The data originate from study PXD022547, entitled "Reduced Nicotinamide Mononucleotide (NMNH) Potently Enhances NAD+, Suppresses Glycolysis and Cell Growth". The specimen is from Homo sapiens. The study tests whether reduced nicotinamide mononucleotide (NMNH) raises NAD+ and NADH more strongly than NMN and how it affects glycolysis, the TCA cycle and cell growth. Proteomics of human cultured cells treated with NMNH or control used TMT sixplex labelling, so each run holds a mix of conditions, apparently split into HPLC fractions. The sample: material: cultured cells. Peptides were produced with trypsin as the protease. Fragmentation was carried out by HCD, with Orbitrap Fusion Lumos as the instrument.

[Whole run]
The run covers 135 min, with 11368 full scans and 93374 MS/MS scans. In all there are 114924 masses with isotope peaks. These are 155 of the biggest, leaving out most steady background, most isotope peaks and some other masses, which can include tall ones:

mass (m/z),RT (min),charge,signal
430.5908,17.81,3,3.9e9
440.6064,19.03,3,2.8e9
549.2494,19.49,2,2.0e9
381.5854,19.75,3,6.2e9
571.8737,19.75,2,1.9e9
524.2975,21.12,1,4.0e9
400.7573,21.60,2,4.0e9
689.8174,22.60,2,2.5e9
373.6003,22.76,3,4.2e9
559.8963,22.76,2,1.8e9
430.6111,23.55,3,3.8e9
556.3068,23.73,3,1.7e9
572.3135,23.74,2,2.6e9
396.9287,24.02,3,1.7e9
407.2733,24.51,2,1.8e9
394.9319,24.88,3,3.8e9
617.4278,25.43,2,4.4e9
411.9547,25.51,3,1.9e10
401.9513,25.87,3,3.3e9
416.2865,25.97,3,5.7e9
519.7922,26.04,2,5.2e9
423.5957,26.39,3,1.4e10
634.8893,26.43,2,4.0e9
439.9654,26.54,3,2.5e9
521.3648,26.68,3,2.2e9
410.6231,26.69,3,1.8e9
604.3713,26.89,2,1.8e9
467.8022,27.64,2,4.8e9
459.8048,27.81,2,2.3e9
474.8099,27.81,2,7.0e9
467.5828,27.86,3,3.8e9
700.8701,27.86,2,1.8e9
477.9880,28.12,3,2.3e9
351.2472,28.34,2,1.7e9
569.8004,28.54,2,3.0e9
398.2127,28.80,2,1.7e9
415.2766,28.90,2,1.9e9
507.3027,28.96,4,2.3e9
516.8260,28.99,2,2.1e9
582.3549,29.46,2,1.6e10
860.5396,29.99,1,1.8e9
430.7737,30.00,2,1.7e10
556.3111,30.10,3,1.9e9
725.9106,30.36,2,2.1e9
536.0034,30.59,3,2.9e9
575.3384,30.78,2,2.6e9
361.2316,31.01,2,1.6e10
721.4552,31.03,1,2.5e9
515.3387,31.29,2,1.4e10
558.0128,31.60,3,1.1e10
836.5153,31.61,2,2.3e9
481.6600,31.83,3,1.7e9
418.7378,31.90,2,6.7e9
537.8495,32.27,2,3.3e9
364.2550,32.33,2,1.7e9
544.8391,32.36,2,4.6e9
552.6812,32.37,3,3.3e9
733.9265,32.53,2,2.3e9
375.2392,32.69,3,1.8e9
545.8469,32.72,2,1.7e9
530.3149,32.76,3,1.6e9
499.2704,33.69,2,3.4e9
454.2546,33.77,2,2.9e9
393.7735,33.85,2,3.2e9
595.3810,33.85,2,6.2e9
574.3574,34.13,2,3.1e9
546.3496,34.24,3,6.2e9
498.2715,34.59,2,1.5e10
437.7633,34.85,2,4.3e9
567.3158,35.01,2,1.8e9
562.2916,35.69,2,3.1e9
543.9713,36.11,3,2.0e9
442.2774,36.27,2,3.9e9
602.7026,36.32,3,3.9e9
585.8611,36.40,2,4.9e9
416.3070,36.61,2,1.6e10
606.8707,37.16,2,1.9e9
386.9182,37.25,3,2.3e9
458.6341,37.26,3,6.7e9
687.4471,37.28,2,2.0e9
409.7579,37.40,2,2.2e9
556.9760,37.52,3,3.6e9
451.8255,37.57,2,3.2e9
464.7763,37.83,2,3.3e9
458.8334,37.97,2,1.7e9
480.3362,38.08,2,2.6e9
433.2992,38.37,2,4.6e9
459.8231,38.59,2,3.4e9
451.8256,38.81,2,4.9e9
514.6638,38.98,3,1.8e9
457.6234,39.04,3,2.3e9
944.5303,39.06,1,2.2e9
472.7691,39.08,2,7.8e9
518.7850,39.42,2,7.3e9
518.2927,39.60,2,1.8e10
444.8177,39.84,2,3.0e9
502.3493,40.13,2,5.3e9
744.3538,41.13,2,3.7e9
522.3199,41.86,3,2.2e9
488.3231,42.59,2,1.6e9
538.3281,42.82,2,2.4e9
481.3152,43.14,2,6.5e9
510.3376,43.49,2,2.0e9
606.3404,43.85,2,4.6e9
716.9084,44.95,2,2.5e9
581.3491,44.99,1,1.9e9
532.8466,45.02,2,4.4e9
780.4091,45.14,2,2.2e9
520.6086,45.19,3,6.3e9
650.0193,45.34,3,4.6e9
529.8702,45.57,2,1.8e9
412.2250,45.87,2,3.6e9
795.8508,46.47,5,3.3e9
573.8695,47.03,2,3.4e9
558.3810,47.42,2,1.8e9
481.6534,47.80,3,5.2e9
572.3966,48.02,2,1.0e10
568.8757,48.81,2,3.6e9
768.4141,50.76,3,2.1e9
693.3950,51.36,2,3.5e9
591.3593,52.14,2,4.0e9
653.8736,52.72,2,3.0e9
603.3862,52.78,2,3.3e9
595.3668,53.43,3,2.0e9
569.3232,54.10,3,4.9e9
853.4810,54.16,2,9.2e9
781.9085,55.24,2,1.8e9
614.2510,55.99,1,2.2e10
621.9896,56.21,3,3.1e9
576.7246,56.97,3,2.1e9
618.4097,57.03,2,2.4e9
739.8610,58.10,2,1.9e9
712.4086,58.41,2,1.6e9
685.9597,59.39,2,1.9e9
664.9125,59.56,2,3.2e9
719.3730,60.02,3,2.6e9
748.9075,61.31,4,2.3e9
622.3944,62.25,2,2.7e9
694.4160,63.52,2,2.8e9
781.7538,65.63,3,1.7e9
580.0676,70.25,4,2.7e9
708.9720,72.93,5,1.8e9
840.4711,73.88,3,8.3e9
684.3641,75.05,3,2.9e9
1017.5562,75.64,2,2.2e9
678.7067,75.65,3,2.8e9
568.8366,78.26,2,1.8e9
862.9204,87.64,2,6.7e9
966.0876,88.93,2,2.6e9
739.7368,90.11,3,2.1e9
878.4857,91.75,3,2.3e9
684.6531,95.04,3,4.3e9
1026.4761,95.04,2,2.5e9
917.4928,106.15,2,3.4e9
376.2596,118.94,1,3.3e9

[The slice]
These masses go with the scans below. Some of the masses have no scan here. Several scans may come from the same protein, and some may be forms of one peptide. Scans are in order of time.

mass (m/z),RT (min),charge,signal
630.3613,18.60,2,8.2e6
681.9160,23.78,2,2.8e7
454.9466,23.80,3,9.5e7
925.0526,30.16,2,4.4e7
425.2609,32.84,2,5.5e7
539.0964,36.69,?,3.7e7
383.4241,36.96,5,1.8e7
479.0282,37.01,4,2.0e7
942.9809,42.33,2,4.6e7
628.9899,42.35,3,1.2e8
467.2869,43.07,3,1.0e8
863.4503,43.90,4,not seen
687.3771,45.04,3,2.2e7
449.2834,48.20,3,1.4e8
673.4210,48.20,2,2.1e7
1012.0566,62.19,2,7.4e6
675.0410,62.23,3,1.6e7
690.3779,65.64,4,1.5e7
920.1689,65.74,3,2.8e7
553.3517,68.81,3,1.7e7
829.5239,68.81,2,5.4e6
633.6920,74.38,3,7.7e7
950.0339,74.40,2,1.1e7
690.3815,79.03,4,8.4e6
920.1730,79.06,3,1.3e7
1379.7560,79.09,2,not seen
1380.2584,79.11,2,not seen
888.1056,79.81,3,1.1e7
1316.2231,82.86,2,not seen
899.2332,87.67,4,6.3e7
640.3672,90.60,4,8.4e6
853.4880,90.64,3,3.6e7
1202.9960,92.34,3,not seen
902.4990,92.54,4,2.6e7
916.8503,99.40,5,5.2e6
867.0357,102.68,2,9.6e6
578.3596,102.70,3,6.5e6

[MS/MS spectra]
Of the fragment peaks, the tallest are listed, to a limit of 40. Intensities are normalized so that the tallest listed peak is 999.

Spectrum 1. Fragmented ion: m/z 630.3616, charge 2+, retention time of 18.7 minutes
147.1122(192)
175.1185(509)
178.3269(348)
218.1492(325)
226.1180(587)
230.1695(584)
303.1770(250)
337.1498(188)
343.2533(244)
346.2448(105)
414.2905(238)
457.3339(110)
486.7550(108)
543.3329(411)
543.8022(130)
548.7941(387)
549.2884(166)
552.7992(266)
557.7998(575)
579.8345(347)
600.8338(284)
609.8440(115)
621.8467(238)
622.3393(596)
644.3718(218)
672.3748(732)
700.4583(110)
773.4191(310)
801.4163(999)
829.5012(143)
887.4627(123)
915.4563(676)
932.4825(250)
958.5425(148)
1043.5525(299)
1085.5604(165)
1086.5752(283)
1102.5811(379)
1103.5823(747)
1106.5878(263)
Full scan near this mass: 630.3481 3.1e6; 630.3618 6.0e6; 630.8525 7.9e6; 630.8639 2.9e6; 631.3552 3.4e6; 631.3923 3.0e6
Peaks accounted for:
y1	175.1185
cleaved tag	230.1695
y2	303.1770
b2	457.3339
parent-NH3²⁺	621.8467
Best match: K(+229.16)VIEEEQR
How sure: tentative
Lower-ranked matches: (+229.16)-LAEELGRSR [speculative]
More than one peptide fits the precursor and some of the fragments.
From: cGMP-inhibited 3',5'-cyclic phosphodiesterase 3A (PDE3A, Q14432), if the peptide is right

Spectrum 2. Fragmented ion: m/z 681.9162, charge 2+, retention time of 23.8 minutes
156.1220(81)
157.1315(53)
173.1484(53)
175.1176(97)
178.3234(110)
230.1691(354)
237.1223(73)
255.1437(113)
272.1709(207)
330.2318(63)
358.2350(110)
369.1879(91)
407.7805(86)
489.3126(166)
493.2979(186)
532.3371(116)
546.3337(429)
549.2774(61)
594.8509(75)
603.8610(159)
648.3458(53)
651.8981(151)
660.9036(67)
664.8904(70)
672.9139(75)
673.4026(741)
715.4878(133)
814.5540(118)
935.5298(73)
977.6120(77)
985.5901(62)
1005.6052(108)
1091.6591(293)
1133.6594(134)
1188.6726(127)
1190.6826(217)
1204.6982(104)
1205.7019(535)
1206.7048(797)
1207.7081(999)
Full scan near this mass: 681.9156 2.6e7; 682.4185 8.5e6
Peaks accounted for:
y1	175.1176
cleaved tag	230.1691
y2-NH3	255.1437
y2	272.1709
a1	330.2318
y3-NH3	369.1879
b4²⁺	489.3126
b5²⁺	546.3337
y4	549.2774
y5	648.3458
parent-H2O²⁺	672.9139
parent-NH3²⁺	673.4026
b2	715.4878
b3	814.5540
b4	977.6120
y6	1005.6052
b5	1091.6591
Best match: (+229.16)-QK(+229.16)VYNPR
How sure: firm
Lower-ranked matches: none close
From: ATP-dependent RNA helicase DHX15 (DHX15, O43143)

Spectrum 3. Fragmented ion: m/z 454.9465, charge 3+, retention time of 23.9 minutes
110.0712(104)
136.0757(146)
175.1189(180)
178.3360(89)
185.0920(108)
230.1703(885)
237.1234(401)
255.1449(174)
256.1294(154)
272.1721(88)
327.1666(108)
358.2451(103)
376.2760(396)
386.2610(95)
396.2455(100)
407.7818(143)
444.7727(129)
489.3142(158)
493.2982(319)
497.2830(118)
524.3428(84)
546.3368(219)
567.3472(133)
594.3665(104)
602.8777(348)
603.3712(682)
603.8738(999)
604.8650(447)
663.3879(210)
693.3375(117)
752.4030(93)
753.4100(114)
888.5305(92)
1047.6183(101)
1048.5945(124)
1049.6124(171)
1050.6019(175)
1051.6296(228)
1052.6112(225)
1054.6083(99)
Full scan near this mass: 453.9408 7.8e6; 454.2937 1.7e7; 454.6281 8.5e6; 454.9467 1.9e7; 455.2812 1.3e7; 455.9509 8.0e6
The same neutral mass as scan 2, at another charge and at about the same time. The peaks in common include scan 2's b4²⁺, b5²⁺, y1 and y2.
Peaks accounted for:
imm. Y	136.0757
y1	175.1189
cleaved tag	230.1703
y2-NH3	255.1449
y2	272.1721
b2²⁺	358.2451
b3²⁺	407.7818
b4²⁺	489.3142
b5²⁺	546.3368
Best match: (+229.16)-QK(+229.16)VYNPR
How sure: good
Lower-ranked matches: none close
From: ATP-dependent RNA helicase DHX15 (DHX15, O43143)

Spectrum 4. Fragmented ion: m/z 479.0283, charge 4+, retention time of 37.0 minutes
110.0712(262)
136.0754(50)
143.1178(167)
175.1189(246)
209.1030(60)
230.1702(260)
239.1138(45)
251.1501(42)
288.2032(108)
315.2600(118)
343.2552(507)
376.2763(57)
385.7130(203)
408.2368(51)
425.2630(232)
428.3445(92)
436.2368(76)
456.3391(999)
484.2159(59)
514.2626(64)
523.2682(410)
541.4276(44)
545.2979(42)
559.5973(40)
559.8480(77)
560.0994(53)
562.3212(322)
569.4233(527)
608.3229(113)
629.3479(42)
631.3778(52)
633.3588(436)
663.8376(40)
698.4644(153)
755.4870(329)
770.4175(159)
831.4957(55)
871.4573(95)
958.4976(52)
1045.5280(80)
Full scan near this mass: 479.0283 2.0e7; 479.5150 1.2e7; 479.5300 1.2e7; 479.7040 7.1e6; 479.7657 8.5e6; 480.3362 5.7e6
Peaks accounted for:
imm. H	110.0712
y1	175.1189
internal HA	209.1030
cleaved tag	230.1702
internal TH	239.1138
internal HL	251.1501
y2	288.2032
a1	315.2600
b1	343.2552
y6²⁺	385.7130
y3-NH3	408.2368
y3	425.2630
a2	428.3445
y7²⁺	436.2368
b2	456.3391
y9-H2O²⁺	514.2626
y9²⁺	523.2682
a3	541.4276
y4-NH3	545.2979
y4	562.3212
b3	569.4233
y11²⁺	608.3229
y5	633.3588
y12-H2O²⁺	663.8376
b4	698.4644
b5	755.4870
y6	770.4175
y7	871.4573
y8	958.4976
y9	1045.5280
Best match: (+229.16)-LLLEGISSTHAHHLR
How sure: firm
Lower-ranked matches: none close
From: Endophilin-B1 (SH3GLB1, Q9Y371)

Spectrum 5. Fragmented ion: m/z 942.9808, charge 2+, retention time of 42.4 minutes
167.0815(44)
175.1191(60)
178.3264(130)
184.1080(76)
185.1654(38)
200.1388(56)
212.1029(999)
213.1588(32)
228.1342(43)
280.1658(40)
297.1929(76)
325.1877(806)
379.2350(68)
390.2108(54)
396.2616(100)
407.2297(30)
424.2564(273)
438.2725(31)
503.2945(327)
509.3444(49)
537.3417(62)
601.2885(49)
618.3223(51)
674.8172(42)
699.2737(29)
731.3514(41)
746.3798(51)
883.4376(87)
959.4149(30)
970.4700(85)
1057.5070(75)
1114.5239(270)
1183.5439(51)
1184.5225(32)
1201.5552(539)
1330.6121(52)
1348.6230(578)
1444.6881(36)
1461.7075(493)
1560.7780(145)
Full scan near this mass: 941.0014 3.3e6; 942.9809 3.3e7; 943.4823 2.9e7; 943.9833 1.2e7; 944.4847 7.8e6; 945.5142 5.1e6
Peaks accounted for:
y1	175.1191
a2	184.1080
internal IV-CO	185.1654
internal NI-CO	200.1388
b2	212.1029
internal IV	213.1588
internal NI	228.1342
a3	297.1929
b3	325.1877
y3	390.2108
a4	396.2616
b4-NH3	407.2297
b4	424.2564
y4	503.2945
a5	509.3444
b5	537.3417
y5	618.3223
y12²⁺	674.8172
y13²⁺	731.3514
y6	746.3798
y7	883.4376
y8	970.4700
y9	1057.5070
y10	1114.5239
y11-H2O	1183.5439
y11-NH3	1184.5225
y11	1201.5552
y12-H2O	1330.6121
y12	1348.6230
y13-NH3	1444.6881
y13	1461.7075
y14	1560.7780
Best match: PNIVLFSGSSHQDLSQR
How sure: firm
Lower-ranked matches: none close
From: Ribose-phosphate pyrophosphokinase 2 (PRPS2, P11908)

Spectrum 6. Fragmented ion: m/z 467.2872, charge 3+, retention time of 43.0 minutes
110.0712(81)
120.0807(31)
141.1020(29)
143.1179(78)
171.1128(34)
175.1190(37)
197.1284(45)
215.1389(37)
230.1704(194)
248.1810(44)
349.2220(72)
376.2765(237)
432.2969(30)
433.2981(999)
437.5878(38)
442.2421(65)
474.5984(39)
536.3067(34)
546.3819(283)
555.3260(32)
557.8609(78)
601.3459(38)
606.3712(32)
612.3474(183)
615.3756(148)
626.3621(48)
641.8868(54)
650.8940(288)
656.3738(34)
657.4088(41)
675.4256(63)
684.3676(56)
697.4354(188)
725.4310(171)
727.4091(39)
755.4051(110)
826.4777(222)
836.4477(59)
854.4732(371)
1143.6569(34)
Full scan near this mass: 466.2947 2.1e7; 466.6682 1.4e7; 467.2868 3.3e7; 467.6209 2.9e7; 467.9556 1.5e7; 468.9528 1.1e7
Peaks accounted for:
a2	143.1179
b2	171.1128
cleaved tag	230.1704
y1	376.2765
y2	433.2981
b4	442.2421
y3	546.3819
b5	555.3260
y8²⁺	557.8609
y9-H2O²⁺	606.3712
b6	612.3474
y9²⁺	615.3756
y10-H2O²⁺	641.8868
y10²⁺	650.8940
y4-H2O	657.4088
y4	675.4256
a7	697.4354
b7	725.4310
a8	826.4777
b8	854.4732
Best match: VADRLGLELGK(+229.16)
How sure: firm
Lower-ranked matches: none close
From: Ribose-phosphate pyrophosphokinase 2 (PRPS2, P11908)

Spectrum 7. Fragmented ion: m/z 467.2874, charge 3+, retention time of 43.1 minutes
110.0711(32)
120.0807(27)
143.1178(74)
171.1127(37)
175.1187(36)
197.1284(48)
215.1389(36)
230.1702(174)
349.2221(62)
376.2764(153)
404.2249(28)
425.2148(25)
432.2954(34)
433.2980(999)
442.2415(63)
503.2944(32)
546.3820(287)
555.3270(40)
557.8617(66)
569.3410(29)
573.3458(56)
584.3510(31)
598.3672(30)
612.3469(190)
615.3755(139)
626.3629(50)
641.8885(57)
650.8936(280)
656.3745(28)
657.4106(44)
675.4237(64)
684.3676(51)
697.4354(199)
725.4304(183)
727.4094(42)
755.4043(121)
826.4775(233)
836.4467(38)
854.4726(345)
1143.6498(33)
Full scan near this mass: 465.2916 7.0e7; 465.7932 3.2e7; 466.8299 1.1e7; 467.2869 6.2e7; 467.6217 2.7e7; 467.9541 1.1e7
The same precursor as scan 6 and at about the same time. Recurring here: scan 6's b8, y1, y2, y3, y4, y8²⁺, y9²⁺ and y10²⁺.
Peaks accounted for:
a2	143.1178
b2	171.1127
cleaved tag	230.1702
y1	376.2764
b4-NH3	425.2148
y2	433.2980
b4	442.2415
y3	546.3820
b5	555.3270
y8²⁺	557.8617
a6	584.3510
b6	612.3469
y9²⁺	615.3755
y10-H2O²⁺	641.8885
y10²⁺	650.8936
y4-H2O	657.4106
y4	675.4237
a7	697.4354
b7	725.4304
a8	826.4775
b8	854.4726
Best match: VADRLGLELGK(+229.16)
How sure: firm
Lower-ranked matches: none close
From: Ribose-phosphate pyrophosphokinase 2 (PRPS2, P11908)

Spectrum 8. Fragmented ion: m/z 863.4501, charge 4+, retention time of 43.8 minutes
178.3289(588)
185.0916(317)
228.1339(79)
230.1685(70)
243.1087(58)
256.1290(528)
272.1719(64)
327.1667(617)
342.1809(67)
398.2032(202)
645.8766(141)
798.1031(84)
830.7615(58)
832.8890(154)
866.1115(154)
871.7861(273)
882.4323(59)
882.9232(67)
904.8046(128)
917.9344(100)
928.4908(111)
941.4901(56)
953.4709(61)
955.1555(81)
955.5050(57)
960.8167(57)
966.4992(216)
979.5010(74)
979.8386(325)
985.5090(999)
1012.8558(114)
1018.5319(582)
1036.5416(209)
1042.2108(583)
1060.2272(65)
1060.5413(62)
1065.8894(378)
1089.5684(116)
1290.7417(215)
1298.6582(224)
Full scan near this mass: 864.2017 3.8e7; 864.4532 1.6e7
Peaks accounted for:
b2	185.0916
a3	228.1339
cleaved tag	230.1685
internal GNA	243.1087
b3	256.1290
y2	272.1719
b4	327.1667
b5	398.2032
y10²⁺	645.8766
y22³⁺	871.7861
y23³⁺	904.8046
y24³⁺	928.4908
b27³⁺	966.4992
b28³⁺	985.5090
y27³⁺	1018.5319
y28³⁺	1042.2108
b30³⁺	1060.5413
y29³⁺	1065.8894
y30³⁺	1089.5684
y10	1290.7417
y22-NH3²⁺	1298.6582
Best match: (+42.01)-AAAAAVGNAVPC(+57.02)GARPC(+57.02)GVRPDGQPK(+229.16)PGPQPR
How sure: good
Lower-ranked matches: none close
From: Endoplasmic reticulum transmembrane helix translocase (ATP13A1, Q9HD20)

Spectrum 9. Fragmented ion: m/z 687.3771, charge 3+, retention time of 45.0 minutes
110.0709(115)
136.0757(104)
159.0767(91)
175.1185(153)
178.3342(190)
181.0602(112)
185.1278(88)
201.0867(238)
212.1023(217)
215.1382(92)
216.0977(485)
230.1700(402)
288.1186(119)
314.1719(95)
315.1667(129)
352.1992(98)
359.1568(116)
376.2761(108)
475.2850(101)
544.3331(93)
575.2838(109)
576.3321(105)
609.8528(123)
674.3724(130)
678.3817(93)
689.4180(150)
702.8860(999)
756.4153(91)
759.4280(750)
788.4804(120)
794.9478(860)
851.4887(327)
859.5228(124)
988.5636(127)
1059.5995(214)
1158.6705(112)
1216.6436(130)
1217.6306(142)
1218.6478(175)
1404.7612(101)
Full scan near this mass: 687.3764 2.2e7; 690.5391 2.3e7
Peaks accounted for:
b2	159.0767
y1	175.1185
internal LA	185.1278
internal AE	201.0867
b3-H2O	212.1023
cleaved tag	230.1700
internal SAE	288.1186
internal AEL	314.1719
b4	359.1568
y9²⁺	609.8528
y10²⁺	674.3724
y11²⁺	702.8860
y12²⁺	759.4280
y13²⁺	794.9478
y14²⁺	851.4887
y11	1404.7612
Best match: ASAELALGENSEVLK(+229.16)SGR
How sure: good
Lower-ranked matches: none close
From: Aspartate aminotransferase, mitochondrial (GOT2, P00505)

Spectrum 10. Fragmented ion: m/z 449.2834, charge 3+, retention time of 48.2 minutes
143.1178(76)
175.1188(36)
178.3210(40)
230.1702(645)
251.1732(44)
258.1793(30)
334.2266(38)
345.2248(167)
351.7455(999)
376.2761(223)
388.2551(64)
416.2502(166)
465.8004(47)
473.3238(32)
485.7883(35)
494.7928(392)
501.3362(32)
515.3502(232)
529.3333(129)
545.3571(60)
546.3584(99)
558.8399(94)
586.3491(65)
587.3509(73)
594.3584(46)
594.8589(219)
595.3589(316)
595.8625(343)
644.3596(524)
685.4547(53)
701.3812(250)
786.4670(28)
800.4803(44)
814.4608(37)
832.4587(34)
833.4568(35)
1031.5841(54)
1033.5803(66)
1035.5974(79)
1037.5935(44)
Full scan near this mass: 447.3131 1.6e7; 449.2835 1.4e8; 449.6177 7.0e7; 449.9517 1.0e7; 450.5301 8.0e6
Peaks accounted for:
cleaved tag	230.1702
y2-NH3²⁺	258.1793
y4²⁺	351.7455
y1	376.2761
a1	388.2551
b1	416.2502
y6²⁺	465.8004
b6²⁺	485.7883
a2	501.3362
y2-NH3	515.3502
b2	529.3333
b3	644.3596
y4-NH3	685.4547
b4	701.3812
a5	786.4670
y5-NH3	800.4803
b5	814.4608
Best match: (+229.16)-WLDGIRK(+229.16)
How sure: firm
Lower-ranked matches: none close
From: Cytochrome b-c1 complex subunit 7 (UQCRB, P14927)

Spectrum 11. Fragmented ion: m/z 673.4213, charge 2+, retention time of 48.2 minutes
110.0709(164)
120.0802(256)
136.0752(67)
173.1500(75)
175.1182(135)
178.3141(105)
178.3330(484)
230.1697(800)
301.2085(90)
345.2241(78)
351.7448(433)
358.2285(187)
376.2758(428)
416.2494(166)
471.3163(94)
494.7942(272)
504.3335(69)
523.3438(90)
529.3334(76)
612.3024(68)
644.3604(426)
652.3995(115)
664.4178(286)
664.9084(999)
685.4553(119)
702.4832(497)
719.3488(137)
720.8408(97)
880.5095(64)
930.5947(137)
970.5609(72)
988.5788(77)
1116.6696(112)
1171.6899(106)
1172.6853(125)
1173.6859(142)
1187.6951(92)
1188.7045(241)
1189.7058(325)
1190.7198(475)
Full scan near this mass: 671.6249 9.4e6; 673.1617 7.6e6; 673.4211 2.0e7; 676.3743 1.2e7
The same neutral mass as scan 10, at another charge and at about the same time. Shared peaks include that scan's b1, b2, b3, y1 and y4²⁺.
Peaks accounted for:
cleaved tag	230.1697
y4²⁺	351.7448
y1	376.2758
b1	416.2494
b2	529.3334
b3	644.3604
parent-H2O²⁺	664.4178
parent-NH3²⁺	664.9084
y4-NH3	685.4553
y4	702.4832
y6	930.5947
b6	970.5609
Best match: (+229.16)-WLDGIRK(+229.16)
How sure: fair
Lower-ranked matches: none close
From: Cytochrome b-c1 complex subunit 7 (UQCRB, P14927), if the peptide is right

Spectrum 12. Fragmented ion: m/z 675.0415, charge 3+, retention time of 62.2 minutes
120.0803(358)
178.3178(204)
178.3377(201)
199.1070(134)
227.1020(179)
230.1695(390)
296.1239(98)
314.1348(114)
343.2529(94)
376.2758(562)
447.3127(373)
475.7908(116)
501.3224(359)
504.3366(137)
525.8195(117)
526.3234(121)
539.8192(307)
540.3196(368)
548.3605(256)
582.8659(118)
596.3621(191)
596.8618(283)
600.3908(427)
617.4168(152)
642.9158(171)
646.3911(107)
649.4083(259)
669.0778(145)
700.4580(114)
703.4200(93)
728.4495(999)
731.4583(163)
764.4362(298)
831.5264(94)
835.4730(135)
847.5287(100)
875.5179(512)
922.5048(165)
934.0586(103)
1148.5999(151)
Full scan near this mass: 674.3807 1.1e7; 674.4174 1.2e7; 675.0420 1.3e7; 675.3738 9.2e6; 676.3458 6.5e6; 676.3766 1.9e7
Peaks accounted for:
imm. F	120.0803
internal PE-CO	199.1070
internal PE	227.1020
cleaved tag	230.1695
internal PES-H2O	296.1239
internal PES	314.1348
b1	343.2529
y1	376.2758
y2	447.3127
b3	501.3224
y3	548.3605
b4	600.3908
y4	649.4083
a5	700.4580
b5	728.4495
y5	764.4362
y6	835.4730
a6	847.5287
b6	875.5179
y7	922.5048
y9	1148.5999
Best match: (+229.16)-ISAVQFPESADTTAK(+229.16)
How sure: firm
Lower-ranked matches: none close
From: cGMP-inhibited 3',5'-cyclic phosphodiesterase 3A (PDE3A, Q14432)

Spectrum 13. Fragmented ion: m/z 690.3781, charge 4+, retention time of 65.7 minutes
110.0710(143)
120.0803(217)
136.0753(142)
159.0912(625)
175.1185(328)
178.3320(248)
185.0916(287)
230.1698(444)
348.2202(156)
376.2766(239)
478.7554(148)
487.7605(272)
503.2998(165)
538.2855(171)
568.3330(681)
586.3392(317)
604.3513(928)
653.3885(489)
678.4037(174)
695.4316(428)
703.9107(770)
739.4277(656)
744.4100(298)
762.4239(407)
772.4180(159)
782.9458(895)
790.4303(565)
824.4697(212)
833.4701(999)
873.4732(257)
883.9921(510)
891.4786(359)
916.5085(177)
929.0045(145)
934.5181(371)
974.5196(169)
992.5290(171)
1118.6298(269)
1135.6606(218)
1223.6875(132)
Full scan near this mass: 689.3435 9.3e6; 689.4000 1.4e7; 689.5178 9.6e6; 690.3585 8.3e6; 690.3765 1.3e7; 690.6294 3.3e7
Peaks accounted for:
imm. W	159.0912
y1	175.1185
cleaved tag	230.1698
y6²⁺	348.2202
b3	503.2998
internal PTLEP	538.2855
y10²⁺	568.3330
b4-H2O	586.3392
b4	604.3513
y12²⁺	653.3885
y6-NH3	678.4037
y6	695.4316
y13²⁺	703.9107
y14²⁺	739.4277
b5-H2O	772.4180
y15²⁺	782.9458
b5	790.4303
y7	824.4697
y16²⁺	833.4701
b6-H2O	873.4732
y17²⁺	883.9921
b6	891.4786
y18²⁺	934.5181
b7-H2O	974.5196
b7	992.5290
y10-NH3	1118.6298
y10	1135.6606
Best match: (+229.16)-VSSTWTTTTSATGLPTLEPAPVRR
How sure: firm
Lower-ranked matches: none close
From: cGMP-inhibited 3',5'-cyclic phosphodiesterase 3A (PDE3A, Q14432)

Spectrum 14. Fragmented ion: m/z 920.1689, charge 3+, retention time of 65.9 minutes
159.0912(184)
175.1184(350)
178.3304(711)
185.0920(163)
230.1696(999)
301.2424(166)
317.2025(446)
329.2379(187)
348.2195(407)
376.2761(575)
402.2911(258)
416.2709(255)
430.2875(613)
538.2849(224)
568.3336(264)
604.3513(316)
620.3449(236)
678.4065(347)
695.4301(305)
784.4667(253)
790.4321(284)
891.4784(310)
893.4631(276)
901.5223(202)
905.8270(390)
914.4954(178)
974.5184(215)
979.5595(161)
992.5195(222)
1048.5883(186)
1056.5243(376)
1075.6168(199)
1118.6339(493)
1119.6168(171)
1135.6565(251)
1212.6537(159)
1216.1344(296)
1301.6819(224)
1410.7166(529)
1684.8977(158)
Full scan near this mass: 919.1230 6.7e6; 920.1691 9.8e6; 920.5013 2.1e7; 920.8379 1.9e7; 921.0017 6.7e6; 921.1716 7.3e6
Same neutral mass as scan 13, at another charge and at about the same time. The peaks in common include that scan's b5, b6, b7, y1, y6, y6²⁺, y10 and y10²⁺.
Peaks accounted for:
imm. W	159.0912
y1	175.1184
cleaved tag	230.1696
a1	301.2424
b1	329.2379
y6²⁺	348.2195
b2	416.2709
y3	430.2875
internal PTLEP	538.2849
y10²⁺	568.3336
b4	604.3513
y6-NH3	678.4065
y6	695.4301
b5	790.4321
b6	891.4784
parent-NH3³⁺	914.4954
b7-H2O	974.5184
b7	992.5195
y10-NH3	1118.6339
y10	1135.6565
Best match: (+229.16)-VSSTWTTTTSATGLPTLEPAPVRR
How sure: good
Lower-ranked matches: none close
From: cGMP-inhibited 3',5'-cyclic phosphodiesterase 3A (PDE3A, Q14432)

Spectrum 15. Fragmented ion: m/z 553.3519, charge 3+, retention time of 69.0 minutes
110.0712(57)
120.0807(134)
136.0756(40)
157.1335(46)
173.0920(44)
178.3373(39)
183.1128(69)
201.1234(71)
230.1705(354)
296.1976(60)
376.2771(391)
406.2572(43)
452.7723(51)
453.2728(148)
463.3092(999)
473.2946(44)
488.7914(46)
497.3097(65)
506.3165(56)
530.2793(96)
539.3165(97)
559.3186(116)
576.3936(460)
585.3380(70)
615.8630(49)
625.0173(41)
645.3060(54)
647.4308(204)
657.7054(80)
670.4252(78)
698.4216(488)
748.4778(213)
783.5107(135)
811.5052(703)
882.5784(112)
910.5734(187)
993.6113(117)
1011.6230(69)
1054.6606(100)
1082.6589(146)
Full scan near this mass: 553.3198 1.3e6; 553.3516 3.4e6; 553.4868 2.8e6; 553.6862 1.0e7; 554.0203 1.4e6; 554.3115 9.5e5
Peaks accounted for:
internal TA	173.0920
internal SL-H2O	183.1128
internal SL	201.1234
cleaved tag	230.1705
y1	376.2771
b7²⁺	406.2572
y2	463.3092
b9-H2O²⁺	497.3097
b9²⁺	506.3165
y3	576.3936
b5	585.3380
y4	647.4308
a6	670.4252
b6	698.4216
y5	748.4778
a7	783.5107
b7	811.5052
a8	882.5784
b8	910.5734
b9-H2O	993.6113
b9	1011.6230
a10	1054.6606
b10	1082.6589
Best match: IRVESLLVTAISK(+229.16)
How sure: firm
Lower-ranked matches: none close
From: ATP-dependent RNA helicase DHX15 (DHX15, O43143)

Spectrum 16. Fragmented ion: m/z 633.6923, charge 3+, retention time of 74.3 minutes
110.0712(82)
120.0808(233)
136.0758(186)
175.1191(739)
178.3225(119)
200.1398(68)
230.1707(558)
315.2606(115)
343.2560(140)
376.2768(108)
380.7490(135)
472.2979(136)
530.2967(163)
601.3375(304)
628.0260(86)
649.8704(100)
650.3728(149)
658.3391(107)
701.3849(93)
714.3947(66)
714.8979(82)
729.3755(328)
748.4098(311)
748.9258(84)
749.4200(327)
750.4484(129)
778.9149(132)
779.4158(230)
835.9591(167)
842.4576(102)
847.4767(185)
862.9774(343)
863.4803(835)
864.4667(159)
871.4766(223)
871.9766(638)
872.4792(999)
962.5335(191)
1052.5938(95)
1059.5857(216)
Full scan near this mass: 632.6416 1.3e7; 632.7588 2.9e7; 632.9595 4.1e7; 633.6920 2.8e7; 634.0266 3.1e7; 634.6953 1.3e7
Peaks accounted for:
imm. F	120.0808
imm. Y	136.0758
y1	175.1191
cleaved tag	230.1707
a1	315.2606
b1	343.2560
y4²⁺	380.7490
b2	472.2979
b3	601.3375
parent-NH3³⁺	628.0260
y8²⁺	649.8704
internal YEK(+229.16)	650.3728
y9²⁺	714.3947
y9²⁺+i	714.8979
b4	748.4098
b8²⁺	748.9258
y10²⁺	778.9149
y10²⁺+i	779.4158
b5	847.4767
b10²⁺	862.9774
y6	1052.5938
Best match: (+229.16)-IEEFVYEK(+229.16)LDR
How sure: firm
Lower-ranked matches: none close
From: Endophilin-B1 (SH3GLB1, Q9Y371)

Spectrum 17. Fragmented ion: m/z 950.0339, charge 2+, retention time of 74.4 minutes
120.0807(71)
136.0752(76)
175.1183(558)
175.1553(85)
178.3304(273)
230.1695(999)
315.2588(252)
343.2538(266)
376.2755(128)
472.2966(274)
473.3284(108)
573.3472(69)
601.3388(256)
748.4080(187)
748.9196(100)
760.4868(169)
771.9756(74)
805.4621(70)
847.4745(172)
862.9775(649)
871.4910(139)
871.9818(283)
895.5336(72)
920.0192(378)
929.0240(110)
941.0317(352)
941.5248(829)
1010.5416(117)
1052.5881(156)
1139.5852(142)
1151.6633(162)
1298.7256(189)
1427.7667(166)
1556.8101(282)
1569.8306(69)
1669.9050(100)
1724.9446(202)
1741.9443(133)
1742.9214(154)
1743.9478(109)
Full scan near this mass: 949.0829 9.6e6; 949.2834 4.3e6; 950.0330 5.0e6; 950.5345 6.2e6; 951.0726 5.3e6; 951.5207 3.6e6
The same neutral mass as scan 16, at another charge and at about the same time. The peaks in common include scan 16's b2, b3, b4, b5, b8²⁺, b10²⁺, y1 and y6.
Peaks accounted for:
imm. F	120.0807
imm. Y	136.0752
y1	175.1183
cleaved tag	230.1695
a1	315.2588
b1	343.2538
b2	472.2966
a3	573.3472
b3	601.3388
b4	748.4080
b8²⁺	748.9196
y4	760.4868
b9²⁺	805.4621
b5	847.4745
b10²⁺	862.9775
parent-H2O²⁺	941.0317
parent-NH3²⁺	941.5248
b6	1010.5416
y6	1052.5881
b7	1139.5852
y7	1151.6633
y8	1298.7256
y9	1427.7667
y10	1556.8101
b10	1724.9446
Best match: (+229.16)-IEEFVYEK(+229.16)LDR
How sure: firm
Lower-ranked matches: none close
From: Endophilin-B1 (SH3GLB1, Q9Y371)

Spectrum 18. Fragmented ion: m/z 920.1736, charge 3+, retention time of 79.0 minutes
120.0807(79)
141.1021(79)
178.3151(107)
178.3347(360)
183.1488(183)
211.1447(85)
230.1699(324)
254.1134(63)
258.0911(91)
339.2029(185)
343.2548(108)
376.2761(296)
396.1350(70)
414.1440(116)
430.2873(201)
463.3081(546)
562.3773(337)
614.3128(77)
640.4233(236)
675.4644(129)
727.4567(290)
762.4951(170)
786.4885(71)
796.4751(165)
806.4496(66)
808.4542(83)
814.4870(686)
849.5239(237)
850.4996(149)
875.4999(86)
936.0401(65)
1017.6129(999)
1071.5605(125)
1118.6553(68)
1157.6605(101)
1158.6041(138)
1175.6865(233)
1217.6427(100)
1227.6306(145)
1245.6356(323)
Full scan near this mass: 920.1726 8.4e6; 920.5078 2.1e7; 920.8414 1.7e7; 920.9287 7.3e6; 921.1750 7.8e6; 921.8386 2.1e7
Peaks accounted for:
internal PL-CO	183.1488
internal PL	211.1447
cleaved tag	230.1699
internal PC(+57.02)	258.0911
internal PLQ	339.2029
b1	343.2548
y1	376.2761
b2	430.2873
y2	463.3081
y3	562.3773
b4	640.4233
y4	675.4644
b5	727.4567
y5	762.4951
a6	786.4885
b6-H2O	796.4751
b6	814.4870
y6	849.5239
y8	1017.6129
y9	1118.6553
b9	1158.6041
y10	1175.6865
a10	1217.6427
b10-H2O	1227.6306
b10	1245.6356
Best match: (+229.16)-ISPLSSPC(+57.02)SSPLQGTPASSLVSK(+229.16)
How sure: firm
Lower-ranked matches: none close
From: cGMP-inhibited 3',5'-cyclic phosphodiesterase 3A (PDE3A, Q14432)

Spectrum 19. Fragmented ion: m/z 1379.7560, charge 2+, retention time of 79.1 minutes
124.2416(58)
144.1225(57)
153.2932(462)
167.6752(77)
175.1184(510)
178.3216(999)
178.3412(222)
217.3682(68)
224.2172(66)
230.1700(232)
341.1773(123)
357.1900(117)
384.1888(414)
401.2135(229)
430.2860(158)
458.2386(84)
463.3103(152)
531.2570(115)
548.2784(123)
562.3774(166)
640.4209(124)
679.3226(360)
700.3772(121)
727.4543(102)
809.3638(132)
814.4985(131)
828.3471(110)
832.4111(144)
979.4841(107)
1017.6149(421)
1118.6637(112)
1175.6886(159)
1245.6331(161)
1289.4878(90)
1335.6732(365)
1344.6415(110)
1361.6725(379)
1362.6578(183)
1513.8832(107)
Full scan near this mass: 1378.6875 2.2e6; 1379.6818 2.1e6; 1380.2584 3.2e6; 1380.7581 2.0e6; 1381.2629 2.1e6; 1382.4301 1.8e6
The same neutral mass as scan 18, at another charge and at about the same time. The peaks in common include that scan's b5, b6, b10, y2, y3, y8, y9 and y10.
Peaks accounted for:
cleaved tag	230.1700
internal QGTP	384.1888
b2	430.2860
y2	463.3103
y3	562.3774
b4	640.4209
b5	727.4543
b6	814.4985
y8	1017.6149
y9	1118.6637
y10	1175.6886
b10	1245.6331
y13	1513.8832
Best match: (+229.16)-ISPLSSPC(+57.02)SSPLQGTPASSLVSK(+229.16)
How sure: good
Lower-ranked matches: none close
From: cGMP-inhibited 3',5'-cyclic phosphodiesterase 3A (PDE3A, Q14432)

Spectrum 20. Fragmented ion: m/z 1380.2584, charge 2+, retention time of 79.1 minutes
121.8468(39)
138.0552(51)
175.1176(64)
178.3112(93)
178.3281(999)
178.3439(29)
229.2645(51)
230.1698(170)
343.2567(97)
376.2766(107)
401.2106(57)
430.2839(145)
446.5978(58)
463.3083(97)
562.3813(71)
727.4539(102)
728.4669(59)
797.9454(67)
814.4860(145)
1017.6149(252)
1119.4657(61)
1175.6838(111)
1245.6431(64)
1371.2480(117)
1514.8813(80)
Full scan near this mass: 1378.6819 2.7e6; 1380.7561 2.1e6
Peaks accounted for:
cleaved tag	230.1698
b1	343.2567
y1	376.2766
b2	430.2839
y2	463.3083
y3	562.3813
b5	727.4539
b6	814.4860
y8	1017.6149
y10	1175.6838
b10	1245.6431
parent-NH3²⁺	1371.2480
Best match: (+229.16)-ISPLSSPC(+57.02)SSPLQGTPASSLVSK(+229.16) selected as M+1
How sure: good
Lower-ranked matches: none close
From: cGMP-inhibited 3',5'-cyclic phosphodiesterase 3A (PDE3A, Q14432)

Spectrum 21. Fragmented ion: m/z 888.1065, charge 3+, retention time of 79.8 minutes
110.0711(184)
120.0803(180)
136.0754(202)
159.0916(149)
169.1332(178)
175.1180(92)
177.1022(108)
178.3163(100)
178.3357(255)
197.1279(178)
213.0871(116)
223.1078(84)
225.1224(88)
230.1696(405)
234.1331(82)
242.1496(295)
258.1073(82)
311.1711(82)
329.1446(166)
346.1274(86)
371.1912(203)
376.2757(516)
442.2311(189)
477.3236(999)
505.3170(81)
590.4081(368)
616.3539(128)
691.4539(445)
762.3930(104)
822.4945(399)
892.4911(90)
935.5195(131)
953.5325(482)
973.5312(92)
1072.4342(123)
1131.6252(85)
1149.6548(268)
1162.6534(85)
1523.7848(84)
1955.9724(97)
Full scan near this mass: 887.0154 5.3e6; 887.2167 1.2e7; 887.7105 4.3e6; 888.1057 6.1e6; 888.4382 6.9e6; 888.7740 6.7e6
Peaks accounted for:
imm. W	159.0916
internal PV-CO	169.1332
internal PV	197.1279
internal PD	213.0871
b2-NH3	225.1224
cleaved tag	230.1696
b2	242.1496
internal QE	258.1073
internal NPV	311.1711
internal QEA	329.1446
b3	371.1912
y1	376.2757
b4	442.2311
y2	477.3236
y3	590.4081
y4	691.4539
y5	822.4945
y6-H2O	935.5195
y6	953.5325
y8	1149.6548
Best match: LQEAPSSSPDSWNNPVMMTLTK(+229.16)
How sure: good
Lower-ranked matches: none close
From: cGMP-inhibited 3',5'-cyclic phosphodiesterase 3A (PDE3A, Q14432)

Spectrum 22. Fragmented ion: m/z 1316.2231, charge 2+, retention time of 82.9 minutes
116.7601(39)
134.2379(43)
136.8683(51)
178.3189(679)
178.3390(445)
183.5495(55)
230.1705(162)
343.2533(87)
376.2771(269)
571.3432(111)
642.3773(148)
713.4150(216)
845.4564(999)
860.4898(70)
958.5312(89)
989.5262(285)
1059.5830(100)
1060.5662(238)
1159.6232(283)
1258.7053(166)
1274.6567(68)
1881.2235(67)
Peaks accounted for:
cleaved tag	230.1705
b1	343.2533
y1	376.2771
b3	571.3432
b4	642.3773
b5	713.4150
y5	845.4564
b6	860.4898
y6	958.5312
b7	989.5262
y7	1059.5830
b8	1060.5662
b9	1159.6232
b10	1258.7053
y9	1274.6567
Best match: (+229.16)-INNAAFEAVVVTNTIPQEDK(+229.16)
How sure: firm
Lower-ranked matches: none close
From: Ribose-phosphate pyrophosphokinase 2 (PRPS2, P11908)

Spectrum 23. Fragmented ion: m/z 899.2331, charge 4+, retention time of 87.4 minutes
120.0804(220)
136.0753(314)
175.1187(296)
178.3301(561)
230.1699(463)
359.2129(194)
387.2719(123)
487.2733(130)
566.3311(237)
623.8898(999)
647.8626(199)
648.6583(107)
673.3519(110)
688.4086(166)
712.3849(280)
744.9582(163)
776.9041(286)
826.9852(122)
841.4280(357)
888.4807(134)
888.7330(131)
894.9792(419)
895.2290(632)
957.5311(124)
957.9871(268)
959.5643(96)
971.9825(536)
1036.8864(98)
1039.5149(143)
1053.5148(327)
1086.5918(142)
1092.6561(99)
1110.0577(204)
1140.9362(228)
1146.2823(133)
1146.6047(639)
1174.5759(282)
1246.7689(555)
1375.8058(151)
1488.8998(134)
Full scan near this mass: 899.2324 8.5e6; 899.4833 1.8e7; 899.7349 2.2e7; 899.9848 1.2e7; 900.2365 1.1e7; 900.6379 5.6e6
Peaks accounted for:
imm. F	120.0804
imm. Y	136.0753
y1	175.1187
cleaved tag	230.1699
b1	359.2129
y3	387.2719
b2	487.2733
b5²⁺	566.3311
y8²⁺	623.8898
b6²⁺	647.8626
b3	673.3519
y9²⁺	688.4086
b7²⁺	712.3849
y10²⁺	744.9582
b8²⁺	776.9041
b9²⁺	841.4280
parent-NH3⁴⁺	894.9792
parent-NH3⁴⁺+i	895.2290
b11²⁺	971.9825
b12²⁺	1053.5148
b13²⁺	1110.0577
b14²⁺	1174.5759
y8	1246.7689
y9	1375.8058
y10	1488.8998
Best match: (+229.16)-EQWTK(+229.16)YEEENFYLEPYLK(+229.16)EVIR
How sure: firm
Lower-ranked matches: none close
From: Cytochrome b-c1 complex subunit 7 (UQCRB, P14927)

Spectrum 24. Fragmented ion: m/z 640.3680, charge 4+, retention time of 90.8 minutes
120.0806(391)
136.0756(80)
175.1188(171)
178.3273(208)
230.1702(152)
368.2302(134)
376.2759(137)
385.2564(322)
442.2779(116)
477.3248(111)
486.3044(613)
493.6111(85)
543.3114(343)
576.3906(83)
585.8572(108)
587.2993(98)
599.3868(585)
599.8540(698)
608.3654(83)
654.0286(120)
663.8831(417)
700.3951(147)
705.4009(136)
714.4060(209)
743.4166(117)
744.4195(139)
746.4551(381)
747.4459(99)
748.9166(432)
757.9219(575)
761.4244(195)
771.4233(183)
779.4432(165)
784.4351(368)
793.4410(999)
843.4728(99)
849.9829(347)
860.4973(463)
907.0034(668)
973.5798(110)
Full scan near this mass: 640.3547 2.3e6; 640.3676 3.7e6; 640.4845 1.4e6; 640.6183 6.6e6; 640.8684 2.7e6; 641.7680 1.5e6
Peaks accounted for:
imm. F	120.0806
y1	175.1188
cleaved tag	230.1702
y3-NH3	368.2302
y3	385.2564
y4	486.3044
b8²⁺	543.3114
y5	599.3868
b9²⁺	599.8540
b10²⁺	663.8831
b11-H2O²⁺	705.4009
b11²⁺	714.4060
y6	746.4551
b12-H2O²⁺	748.9166
b12²⁺	757.9219
b13-H2O²⁺	784.4351
b13²⁺	793.4410
b14²⁺	849.9829
y7	860.4973
b15²⁺	907.0034
y8	973.5798
Best match: (+229.16)-IGTADRELIQTSALNFLTPLR
How sure: firm
Lower-ranked matches: none close
From: Endophilin-B1 (SH3GLB1, Q9Y371)

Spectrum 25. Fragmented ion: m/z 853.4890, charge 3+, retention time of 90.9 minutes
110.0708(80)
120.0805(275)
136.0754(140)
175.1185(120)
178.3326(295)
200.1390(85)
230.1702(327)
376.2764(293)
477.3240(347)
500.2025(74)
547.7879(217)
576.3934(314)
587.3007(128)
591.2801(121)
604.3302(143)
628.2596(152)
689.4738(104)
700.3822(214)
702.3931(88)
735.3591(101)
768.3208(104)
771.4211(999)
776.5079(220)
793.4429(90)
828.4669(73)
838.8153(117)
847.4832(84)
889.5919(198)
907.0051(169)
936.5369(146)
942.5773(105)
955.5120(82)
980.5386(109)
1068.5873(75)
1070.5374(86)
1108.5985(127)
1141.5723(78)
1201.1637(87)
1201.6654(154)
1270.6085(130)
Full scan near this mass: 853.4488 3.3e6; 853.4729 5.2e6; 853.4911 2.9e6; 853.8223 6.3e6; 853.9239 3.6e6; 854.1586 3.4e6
Same neutral mass as scan 24, at another charge and at about the same time. Recurring here: scan 24's b13²⁺, b15²⁺ and y1.
Peaks accounted for:
imm. F	120.0805
y1	175.1185
cleaved tag	230.1702
b13²⁺	793.4429
parent-H2O³⁺	847.4832
b15²⁺	907.0051
y16²⁺	936.5369
b7-NH3	955.5120
b16²⁺	980.5386
b8-NH3	1068.5873
y20²⁺	1108.5985
Best match: (+229.16)-IGTADRELIQTSALNFLTPLR
How sure: good
Lower-ranked matches: none close
From: Endophilin-B1 (SH3GLB1, Q9Y371)

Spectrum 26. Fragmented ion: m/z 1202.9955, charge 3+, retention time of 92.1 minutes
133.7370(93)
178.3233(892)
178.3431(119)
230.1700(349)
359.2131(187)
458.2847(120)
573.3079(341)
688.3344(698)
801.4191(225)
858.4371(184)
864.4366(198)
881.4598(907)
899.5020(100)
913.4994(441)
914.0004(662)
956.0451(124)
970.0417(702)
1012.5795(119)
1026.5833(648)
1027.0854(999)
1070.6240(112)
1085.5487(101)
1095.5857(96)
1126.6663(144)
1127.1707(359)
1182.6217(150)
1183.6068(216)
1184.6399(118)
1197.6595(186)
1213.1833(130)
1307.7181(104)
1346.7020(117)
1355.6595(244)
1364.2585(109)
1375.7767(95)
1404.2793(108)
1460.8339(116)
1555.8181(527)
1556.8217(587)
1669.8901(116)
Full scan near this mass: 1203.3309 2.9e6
Peaks accounted for:
cleaved tag	230.1700
b1	359.2131
b2	458.2847
b3	573.3079
b4	688.3344
b5	801.4191
b6	858.4371
y7-NH3	864.4366
y7	881.4598
b13²⁺	913.4994
b13²⁺+i	914.0004
b14²⁺	970.0417
b15²⁺	1026.5833
b15²⁺+i	1027.0854
y9	1095.5857
y17²⁺	1126.6663
y17²⁺+i	1127.1707
y10	1182.6217
b9	1183.6068
b18²⁺	1213.1833
b11	1355.6595
b23²⁺	1460.8339
y13	1555.8181
y13+i	1556.8217
Best match: (+229.16)-EVDDLGPEVGDIK(+229.16)IIPLYSTLPPQQQQR
How sure: firm
Lower-ranked matches: none close
From: ATP-dependent RNA helicase DHX15 (DHX15, O43143)

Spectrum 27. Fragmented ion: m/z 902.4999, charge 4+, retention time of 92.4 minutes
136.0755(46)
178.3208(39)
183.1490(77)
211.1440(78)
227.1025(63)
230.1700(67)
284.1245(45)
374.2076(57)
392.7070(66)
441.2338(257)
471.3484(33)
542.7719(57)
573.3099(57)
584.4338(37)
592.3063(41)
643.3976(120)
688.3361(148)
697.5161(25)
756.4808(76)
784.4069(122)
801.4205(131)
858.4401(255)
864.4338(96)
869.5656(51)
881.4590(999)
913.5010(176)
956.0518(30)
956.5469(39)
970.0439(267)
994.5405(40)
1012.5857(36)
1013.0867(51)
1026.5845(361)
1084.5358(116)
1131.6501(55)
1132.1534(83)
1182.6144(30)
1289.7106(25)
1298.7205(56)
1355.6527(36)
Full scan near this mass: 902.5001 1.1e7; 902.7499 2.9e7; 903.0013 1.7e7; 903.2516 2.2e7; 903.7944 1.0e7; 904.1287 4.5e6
Same neutral mass as scan 26, in a different charge state and at about the same time. Recurring here: that scan's b5, b6, b11, b13²⁺, b14²⁺, b15²⁺, y7 and y10.
Peaks accounted for:
imm. Y	136.0755
internal IP-CO	183.1490
internal IP	211.1440
internal PE	227.1025
cleaved tag	230.1700
internal GPE	284.1245
internal PLY	374.2076
y6²⁺	392.7070
y7²⁺	441.2338
internal IK(+229.16)	471.3484
b3	573.3099
internal IK(+229.16)I	584.4338
internal GDIK(+229.16)	643.3976
b4	688.3361
internal IK(+229.16)II	697.5161
y6	784.4069
b5	801.4205
b6	858.4401
y7-NH3	864.4338
y7	881.4590
b13²⁺	913.5010
b14²⁺	970.0439
y8	994.5405
b15²⁺	1026.5845
b8	1084.5358
b17²⁺	1131.6501
b17²⁺+i	1132.1534
y10	1182.6144
b20-NH3²⁺	1298.7205
b11	1355.6527
Best match: (+229.16)-EVDDLGPEVGDIK(+229.16)IIPLYSTLPPQQQQR
How sure: firm
Lower-ranked matches: none close
From: ATP-dependent RNA helicase DHX15 (DHX15, O43143)

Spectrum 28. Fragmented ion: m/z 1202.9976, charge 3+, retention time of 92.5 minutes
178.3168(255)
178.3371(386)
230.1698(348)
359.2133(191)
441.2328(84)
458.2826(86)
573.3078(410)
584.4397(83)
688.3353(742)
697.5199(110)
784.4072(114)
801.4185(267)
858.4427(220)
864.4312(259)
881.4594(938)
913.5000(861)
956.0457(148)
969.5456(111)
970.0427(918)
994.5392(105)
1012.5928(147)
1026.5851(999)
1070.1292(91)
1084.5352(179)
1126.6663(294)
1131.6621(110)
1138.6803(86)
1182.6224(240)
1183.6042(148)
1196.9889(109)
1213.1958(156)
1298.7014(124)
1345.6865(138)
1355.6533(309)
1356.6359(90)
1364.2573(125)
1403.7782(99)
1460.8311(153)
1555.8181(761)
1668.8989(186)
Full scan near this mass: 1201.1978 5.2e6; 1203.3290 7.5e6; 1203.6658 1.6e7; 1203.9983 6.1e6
Same neutral mass as scan 27, at another charge and at about the same time. Shared peaks include that scan's b14²⁺, b15²⁺, b17²⁺, y6, y7, y7²⁺, y8 and y10.
Peaks accounted for:
cleaved tag	230.1698
b1	359.2133
y7²⁺	441.2328
b2	458.2826
b3	573.3078
b4	688.3353
internal IK(+229.16)II	697.5199
y6	784.4072
b5	801.4185
b6	858.4427
y7-NH3	864.4312
y7	881.4594
b13²⁺	913.5000
b14²⁺	970.0427
y8	994.5392
b15²⁺	1026.5851
y16²⁺	1070.1292
b8	1084.5352
y17²⁺	1126.6663
b17²⁺	1131.6621
y10	1182.6224
b9	1183.6042
parent-H2O³⁺	1196.9889
b18²⁺	1213.1958
b20-NH3²⁺	1298.7014
y11	1345.6865
b11	1355.6533
y23²⁺	1403.7782
b23²⁺	1460.8311
y13	1555.8181
y14	1668.8989
Best match: (+229.16)-EVDDLGPEVGDIK(+229.16)IIPLYSTLPPQQQQR
How sure: firm
Lower-ranked matches: none close
From: ATP-dependent RNA helicase DHX15 (DHX15, O43143)

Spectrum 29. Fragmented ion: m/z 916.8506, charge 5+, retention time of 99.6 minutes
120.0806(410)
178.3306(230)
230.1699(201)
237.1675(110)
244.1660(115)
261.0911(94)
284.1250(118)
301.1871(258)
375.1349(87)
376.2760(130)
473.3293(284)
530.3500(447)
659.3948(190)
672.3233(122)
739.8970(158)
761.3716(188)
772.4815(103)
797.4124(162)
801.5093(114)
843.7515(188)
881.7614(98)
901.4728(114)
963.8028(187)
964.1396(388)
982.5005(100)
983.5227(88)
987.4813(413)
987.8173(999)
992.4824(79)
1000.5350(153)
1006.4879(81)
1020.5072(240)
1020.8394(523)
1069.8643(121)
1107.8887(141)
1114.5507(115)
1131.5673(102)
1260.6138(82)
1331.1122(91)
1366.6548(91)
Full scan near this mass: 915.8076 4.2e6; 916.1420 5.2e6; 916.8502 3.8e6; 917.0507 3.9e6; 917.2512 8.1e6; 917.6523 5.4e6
Peaks accounted for: nothing assigned
Best match: no peptide assigned

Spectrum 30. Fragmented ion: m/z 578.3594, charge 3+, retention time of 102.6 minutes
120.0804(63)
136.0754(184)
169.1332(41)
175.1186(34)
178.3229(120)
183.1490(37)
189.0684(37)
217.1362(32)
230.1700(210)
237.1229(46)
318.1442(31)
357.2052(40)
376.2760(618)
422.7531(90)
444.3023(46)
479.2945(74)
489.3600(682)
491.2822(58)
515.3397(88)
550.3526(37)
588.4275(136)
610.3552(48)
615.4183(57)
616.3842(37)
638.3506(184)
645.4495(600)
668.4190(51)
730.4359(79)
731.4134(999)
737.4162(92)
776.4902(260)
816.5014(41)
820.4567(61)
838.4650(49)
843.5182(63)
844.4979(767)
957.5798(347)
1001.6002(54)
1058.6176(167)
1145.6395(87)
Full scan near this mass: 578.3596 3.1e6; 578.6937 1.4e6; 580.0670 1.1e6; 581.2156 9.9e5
Peaks accounted for:
internal MG	189.0684
cleaved tag	230.1700
y1	376.2760
b2	444.3023
y2	489.3600
b3	515.3397
y3	588.4275
b4	616.3842
y4	645.4495
b5	731.4134
y5	776.4902
a6	816.5014
b6	844.4979
b7	957.5798
b9	1145.6395
Best match: (+229.16)-TLATDILMGVLK(+229.16)
How sure: firm
Lower-ranked matches: none close
From: ATP-dependent RNA helicase DHX15 (DHX15, O43143)

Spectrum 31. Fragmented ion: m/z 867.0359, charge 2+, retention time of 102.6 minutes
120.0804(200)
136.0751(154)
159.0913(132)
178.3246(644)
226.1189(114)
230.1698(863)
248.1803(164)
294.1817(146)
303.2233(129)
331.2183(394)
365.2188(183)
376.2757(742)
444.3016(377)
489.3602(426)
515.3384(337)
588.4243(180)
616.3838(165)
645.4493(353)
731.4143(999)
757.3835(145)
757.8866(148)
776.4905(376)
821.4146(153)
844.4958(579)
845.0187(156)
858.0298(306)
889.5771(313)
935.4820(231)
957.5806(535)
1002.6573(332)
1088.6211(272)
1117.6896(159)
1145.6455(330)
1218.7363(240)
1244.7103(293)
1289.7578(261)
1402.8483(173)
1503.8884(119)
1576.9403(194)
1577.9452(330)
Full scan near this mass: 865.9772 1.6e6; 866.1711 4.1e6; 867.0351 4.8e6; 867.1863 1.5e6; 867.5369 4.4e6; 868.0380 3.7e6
Same neutral mass as scan 30, in a different charge state and at about the same time. Recurring here: that scan's b6, b7, b9, y1, y2, y3, y4 and y5.
Peaks accounted for:
cleaved tag	230.1698
a1	303.2233
b1	331.2183
y1	376.2757
b2	444.3016
y2	489.3602
b3	515.3384
y3	588.4243
b4	616.3838
y4	645.4493
b5	731.4143
y5	776.4905
b6	844.4958
parent-H2O²⁺	858.0298
y6	889.5771
b7	957.5806
y7	1002.6573
b8	1088.6211
y8	1117.6896
b9	1145.6455
y9	1218.7363
b10	1244.7103
y10	1289.7578
y11	1402.8483
Best match: (+229.16)-TLATDILMGVLK(+229.16)
How sure: firm
Lower-ranked matches: none close
From: ATP-dependent RNA helicase DHX15 (DHX15, O43143)

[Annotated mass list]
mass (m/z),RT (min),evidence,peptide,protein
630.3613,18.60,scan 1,K(+229.16)VIEEEQR (only a guess),"PDE3A, if the peptide is right"
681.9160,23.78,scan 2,(+229.16)-QK(+229.16)VYNPR,DHX15
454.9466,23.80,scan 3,(+229.16)-QK(+229.16)VYNPR,DHX15
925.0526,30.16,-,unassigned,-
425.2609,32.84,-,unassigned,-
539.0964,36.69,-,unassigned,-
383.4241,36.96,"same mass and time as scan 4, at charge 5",(+229.16)-LLLEGISSTHAHHLR,SH3GLB1
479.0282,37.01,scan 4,(+229.16)-LLLEGISSTHAHHLR,SH3GLB1
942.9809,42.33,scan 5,PNIVLFSGSSHQDLSQR,PRPS2
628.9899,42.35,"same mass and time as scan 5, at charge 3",PNIVLFSGSSHQDLSQR,PRPS2
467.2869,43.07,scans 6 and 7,VADRLGLELGK(+229.16),PRPS2
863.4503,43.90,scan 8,(+42.01)-AAAAAVGNAVPC(+57.02)GARPC(+57.02)GVRPDGQPK(+229.16)PGPQPR,ATP13A1
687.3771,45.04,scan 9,ASAELALGENSEVLK(+229.16)SGR,GOT2
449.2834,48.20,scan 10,(+229.16)-WLDGIRK(+229.16),UQCRB
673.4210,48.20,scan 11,(+229.16)-WLDGIRK(+229.16) (uncertain),"UQCRB, if the peptide is right"
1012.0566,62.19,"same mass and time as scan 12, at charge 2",(+229.16)-ISAVQFPESADTTAK(+229.16),PDE3A
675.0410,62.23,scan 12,(+229.16)-ISAVQFPESADTTAK(+229.16),PDE3A
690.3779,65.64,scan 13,(+229.16)-VSSTWTTTTSATGLPTLEPAPVRR,PDE3A
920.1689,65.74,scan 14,(+229.16)-VSSTWTTTTSATGLPTLEPAPVRR,PDE3A
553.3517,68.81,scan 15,IRVESLLVTAISK(+229.16),DHX15
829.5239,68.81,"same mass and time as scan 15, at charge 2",IRVESLLVTAISK(+229.16),DHX15
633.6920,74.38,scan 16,(+229.16)-IEEFVYEK(+229.16)LDR,SH3GLB1
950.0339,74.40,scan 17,(+229.16)-IEEFVYEK(+229.16)LDR,SH3GLB1
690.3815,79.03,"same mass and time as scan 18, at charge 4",(+229.16)-ISPLSSPC(+57.02)SSPLQGTPASSLVSK(+229.16),PDE3A
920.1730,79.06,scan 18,(+229.16)-ISPLSSPC(+57.02)SSPLQGTPASSLVSK(+229.16),PDE3A
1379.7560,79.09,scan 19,(+229.16)-ISPLSSPC(+57.02)SSPLQGTPASSLVSK(+229.16),PDE3A
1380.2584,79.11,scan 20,(+229.16)-ISPLSSPC(+57.02)SSPLQGTPASSLVSK(+229.16) selected as M+1,PDE3A
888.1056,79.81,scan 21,LQEAPSSSPDSWNNPVMMTLTK(+229.16),PDE3A
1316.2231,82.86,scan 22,(+229.16)-INNAAFEAVVVTNTIPQEDK(+229.16),PRPS2
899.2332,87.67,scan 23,(+229.16)-EQWTK(+229.16)YEEENFYLEPYLK(+229.16)EVIR,UQCRB
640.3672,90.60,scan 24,(+229.16)-IGTADRELIQTSALNFLTPLR,SH3GLB1
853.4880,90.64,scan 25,(+229.16)-IGTADRELIQTSALNFLTPLR,SH3GLB1
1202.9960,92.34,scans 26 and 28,(+229.16)-EVDDLGPEVGDIK(+229.16)IIPLYSTLPPQQQQR,DHX15
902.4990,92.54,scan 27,(+229.16)-EVDDLGPEVGDIK(+229.16)IIPLYSTLPPQQQQR,DHX15
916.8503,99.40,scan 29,unassigned,-
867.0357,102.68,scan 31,(+229.16)-TLATDILMGVLK(+229.16),DHX15
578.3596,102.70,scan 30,(+229.16)-TLATDILMGVLK(+229.16),DHX15

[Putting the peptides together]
- Scans 2, 3, 15, 26, 27, 28, 30 and 31: 4 peptides of ATP-dependent RNA helicase DHX15 (DHX15, O43143). These scans cover residues 266-277, 372-399 and 444-463 of its 795 residues.
- Scans 4, 16, 17, 24 and 25: 3 peptides of Endophilin-B1 (SH3GLB1, Q9Y371). These scans cover residues 75-85, 128-148 and 211-225 of its 365 residues.
- Scans 5, 6, 7 and 22: 3 peptides of Ribose-phosphate pyrophosphokinase 2 (PRPS2, P11908). These scans cover residues 2-29 and 261-280 of its 318 residues.
- Scans 10 and 23: 2 peptides of Cytochrome b-c1 complex subunit 7 (UQCRB, P14927). These scans cover residues 13-19 and 79-100 of its 111 residues. Scan 11 may belong here too.
- Scans 12, 13, 14, 18, 19, 20 and 21: 4 peptides of cGMP-inhibited 3',5'-cyclic phosphodiesterase 3A (PDE3A, Q14432). These scans cover residues 437-460, 468-489 and 519-556 of its 1141 residues. Scan 1 may belong here too.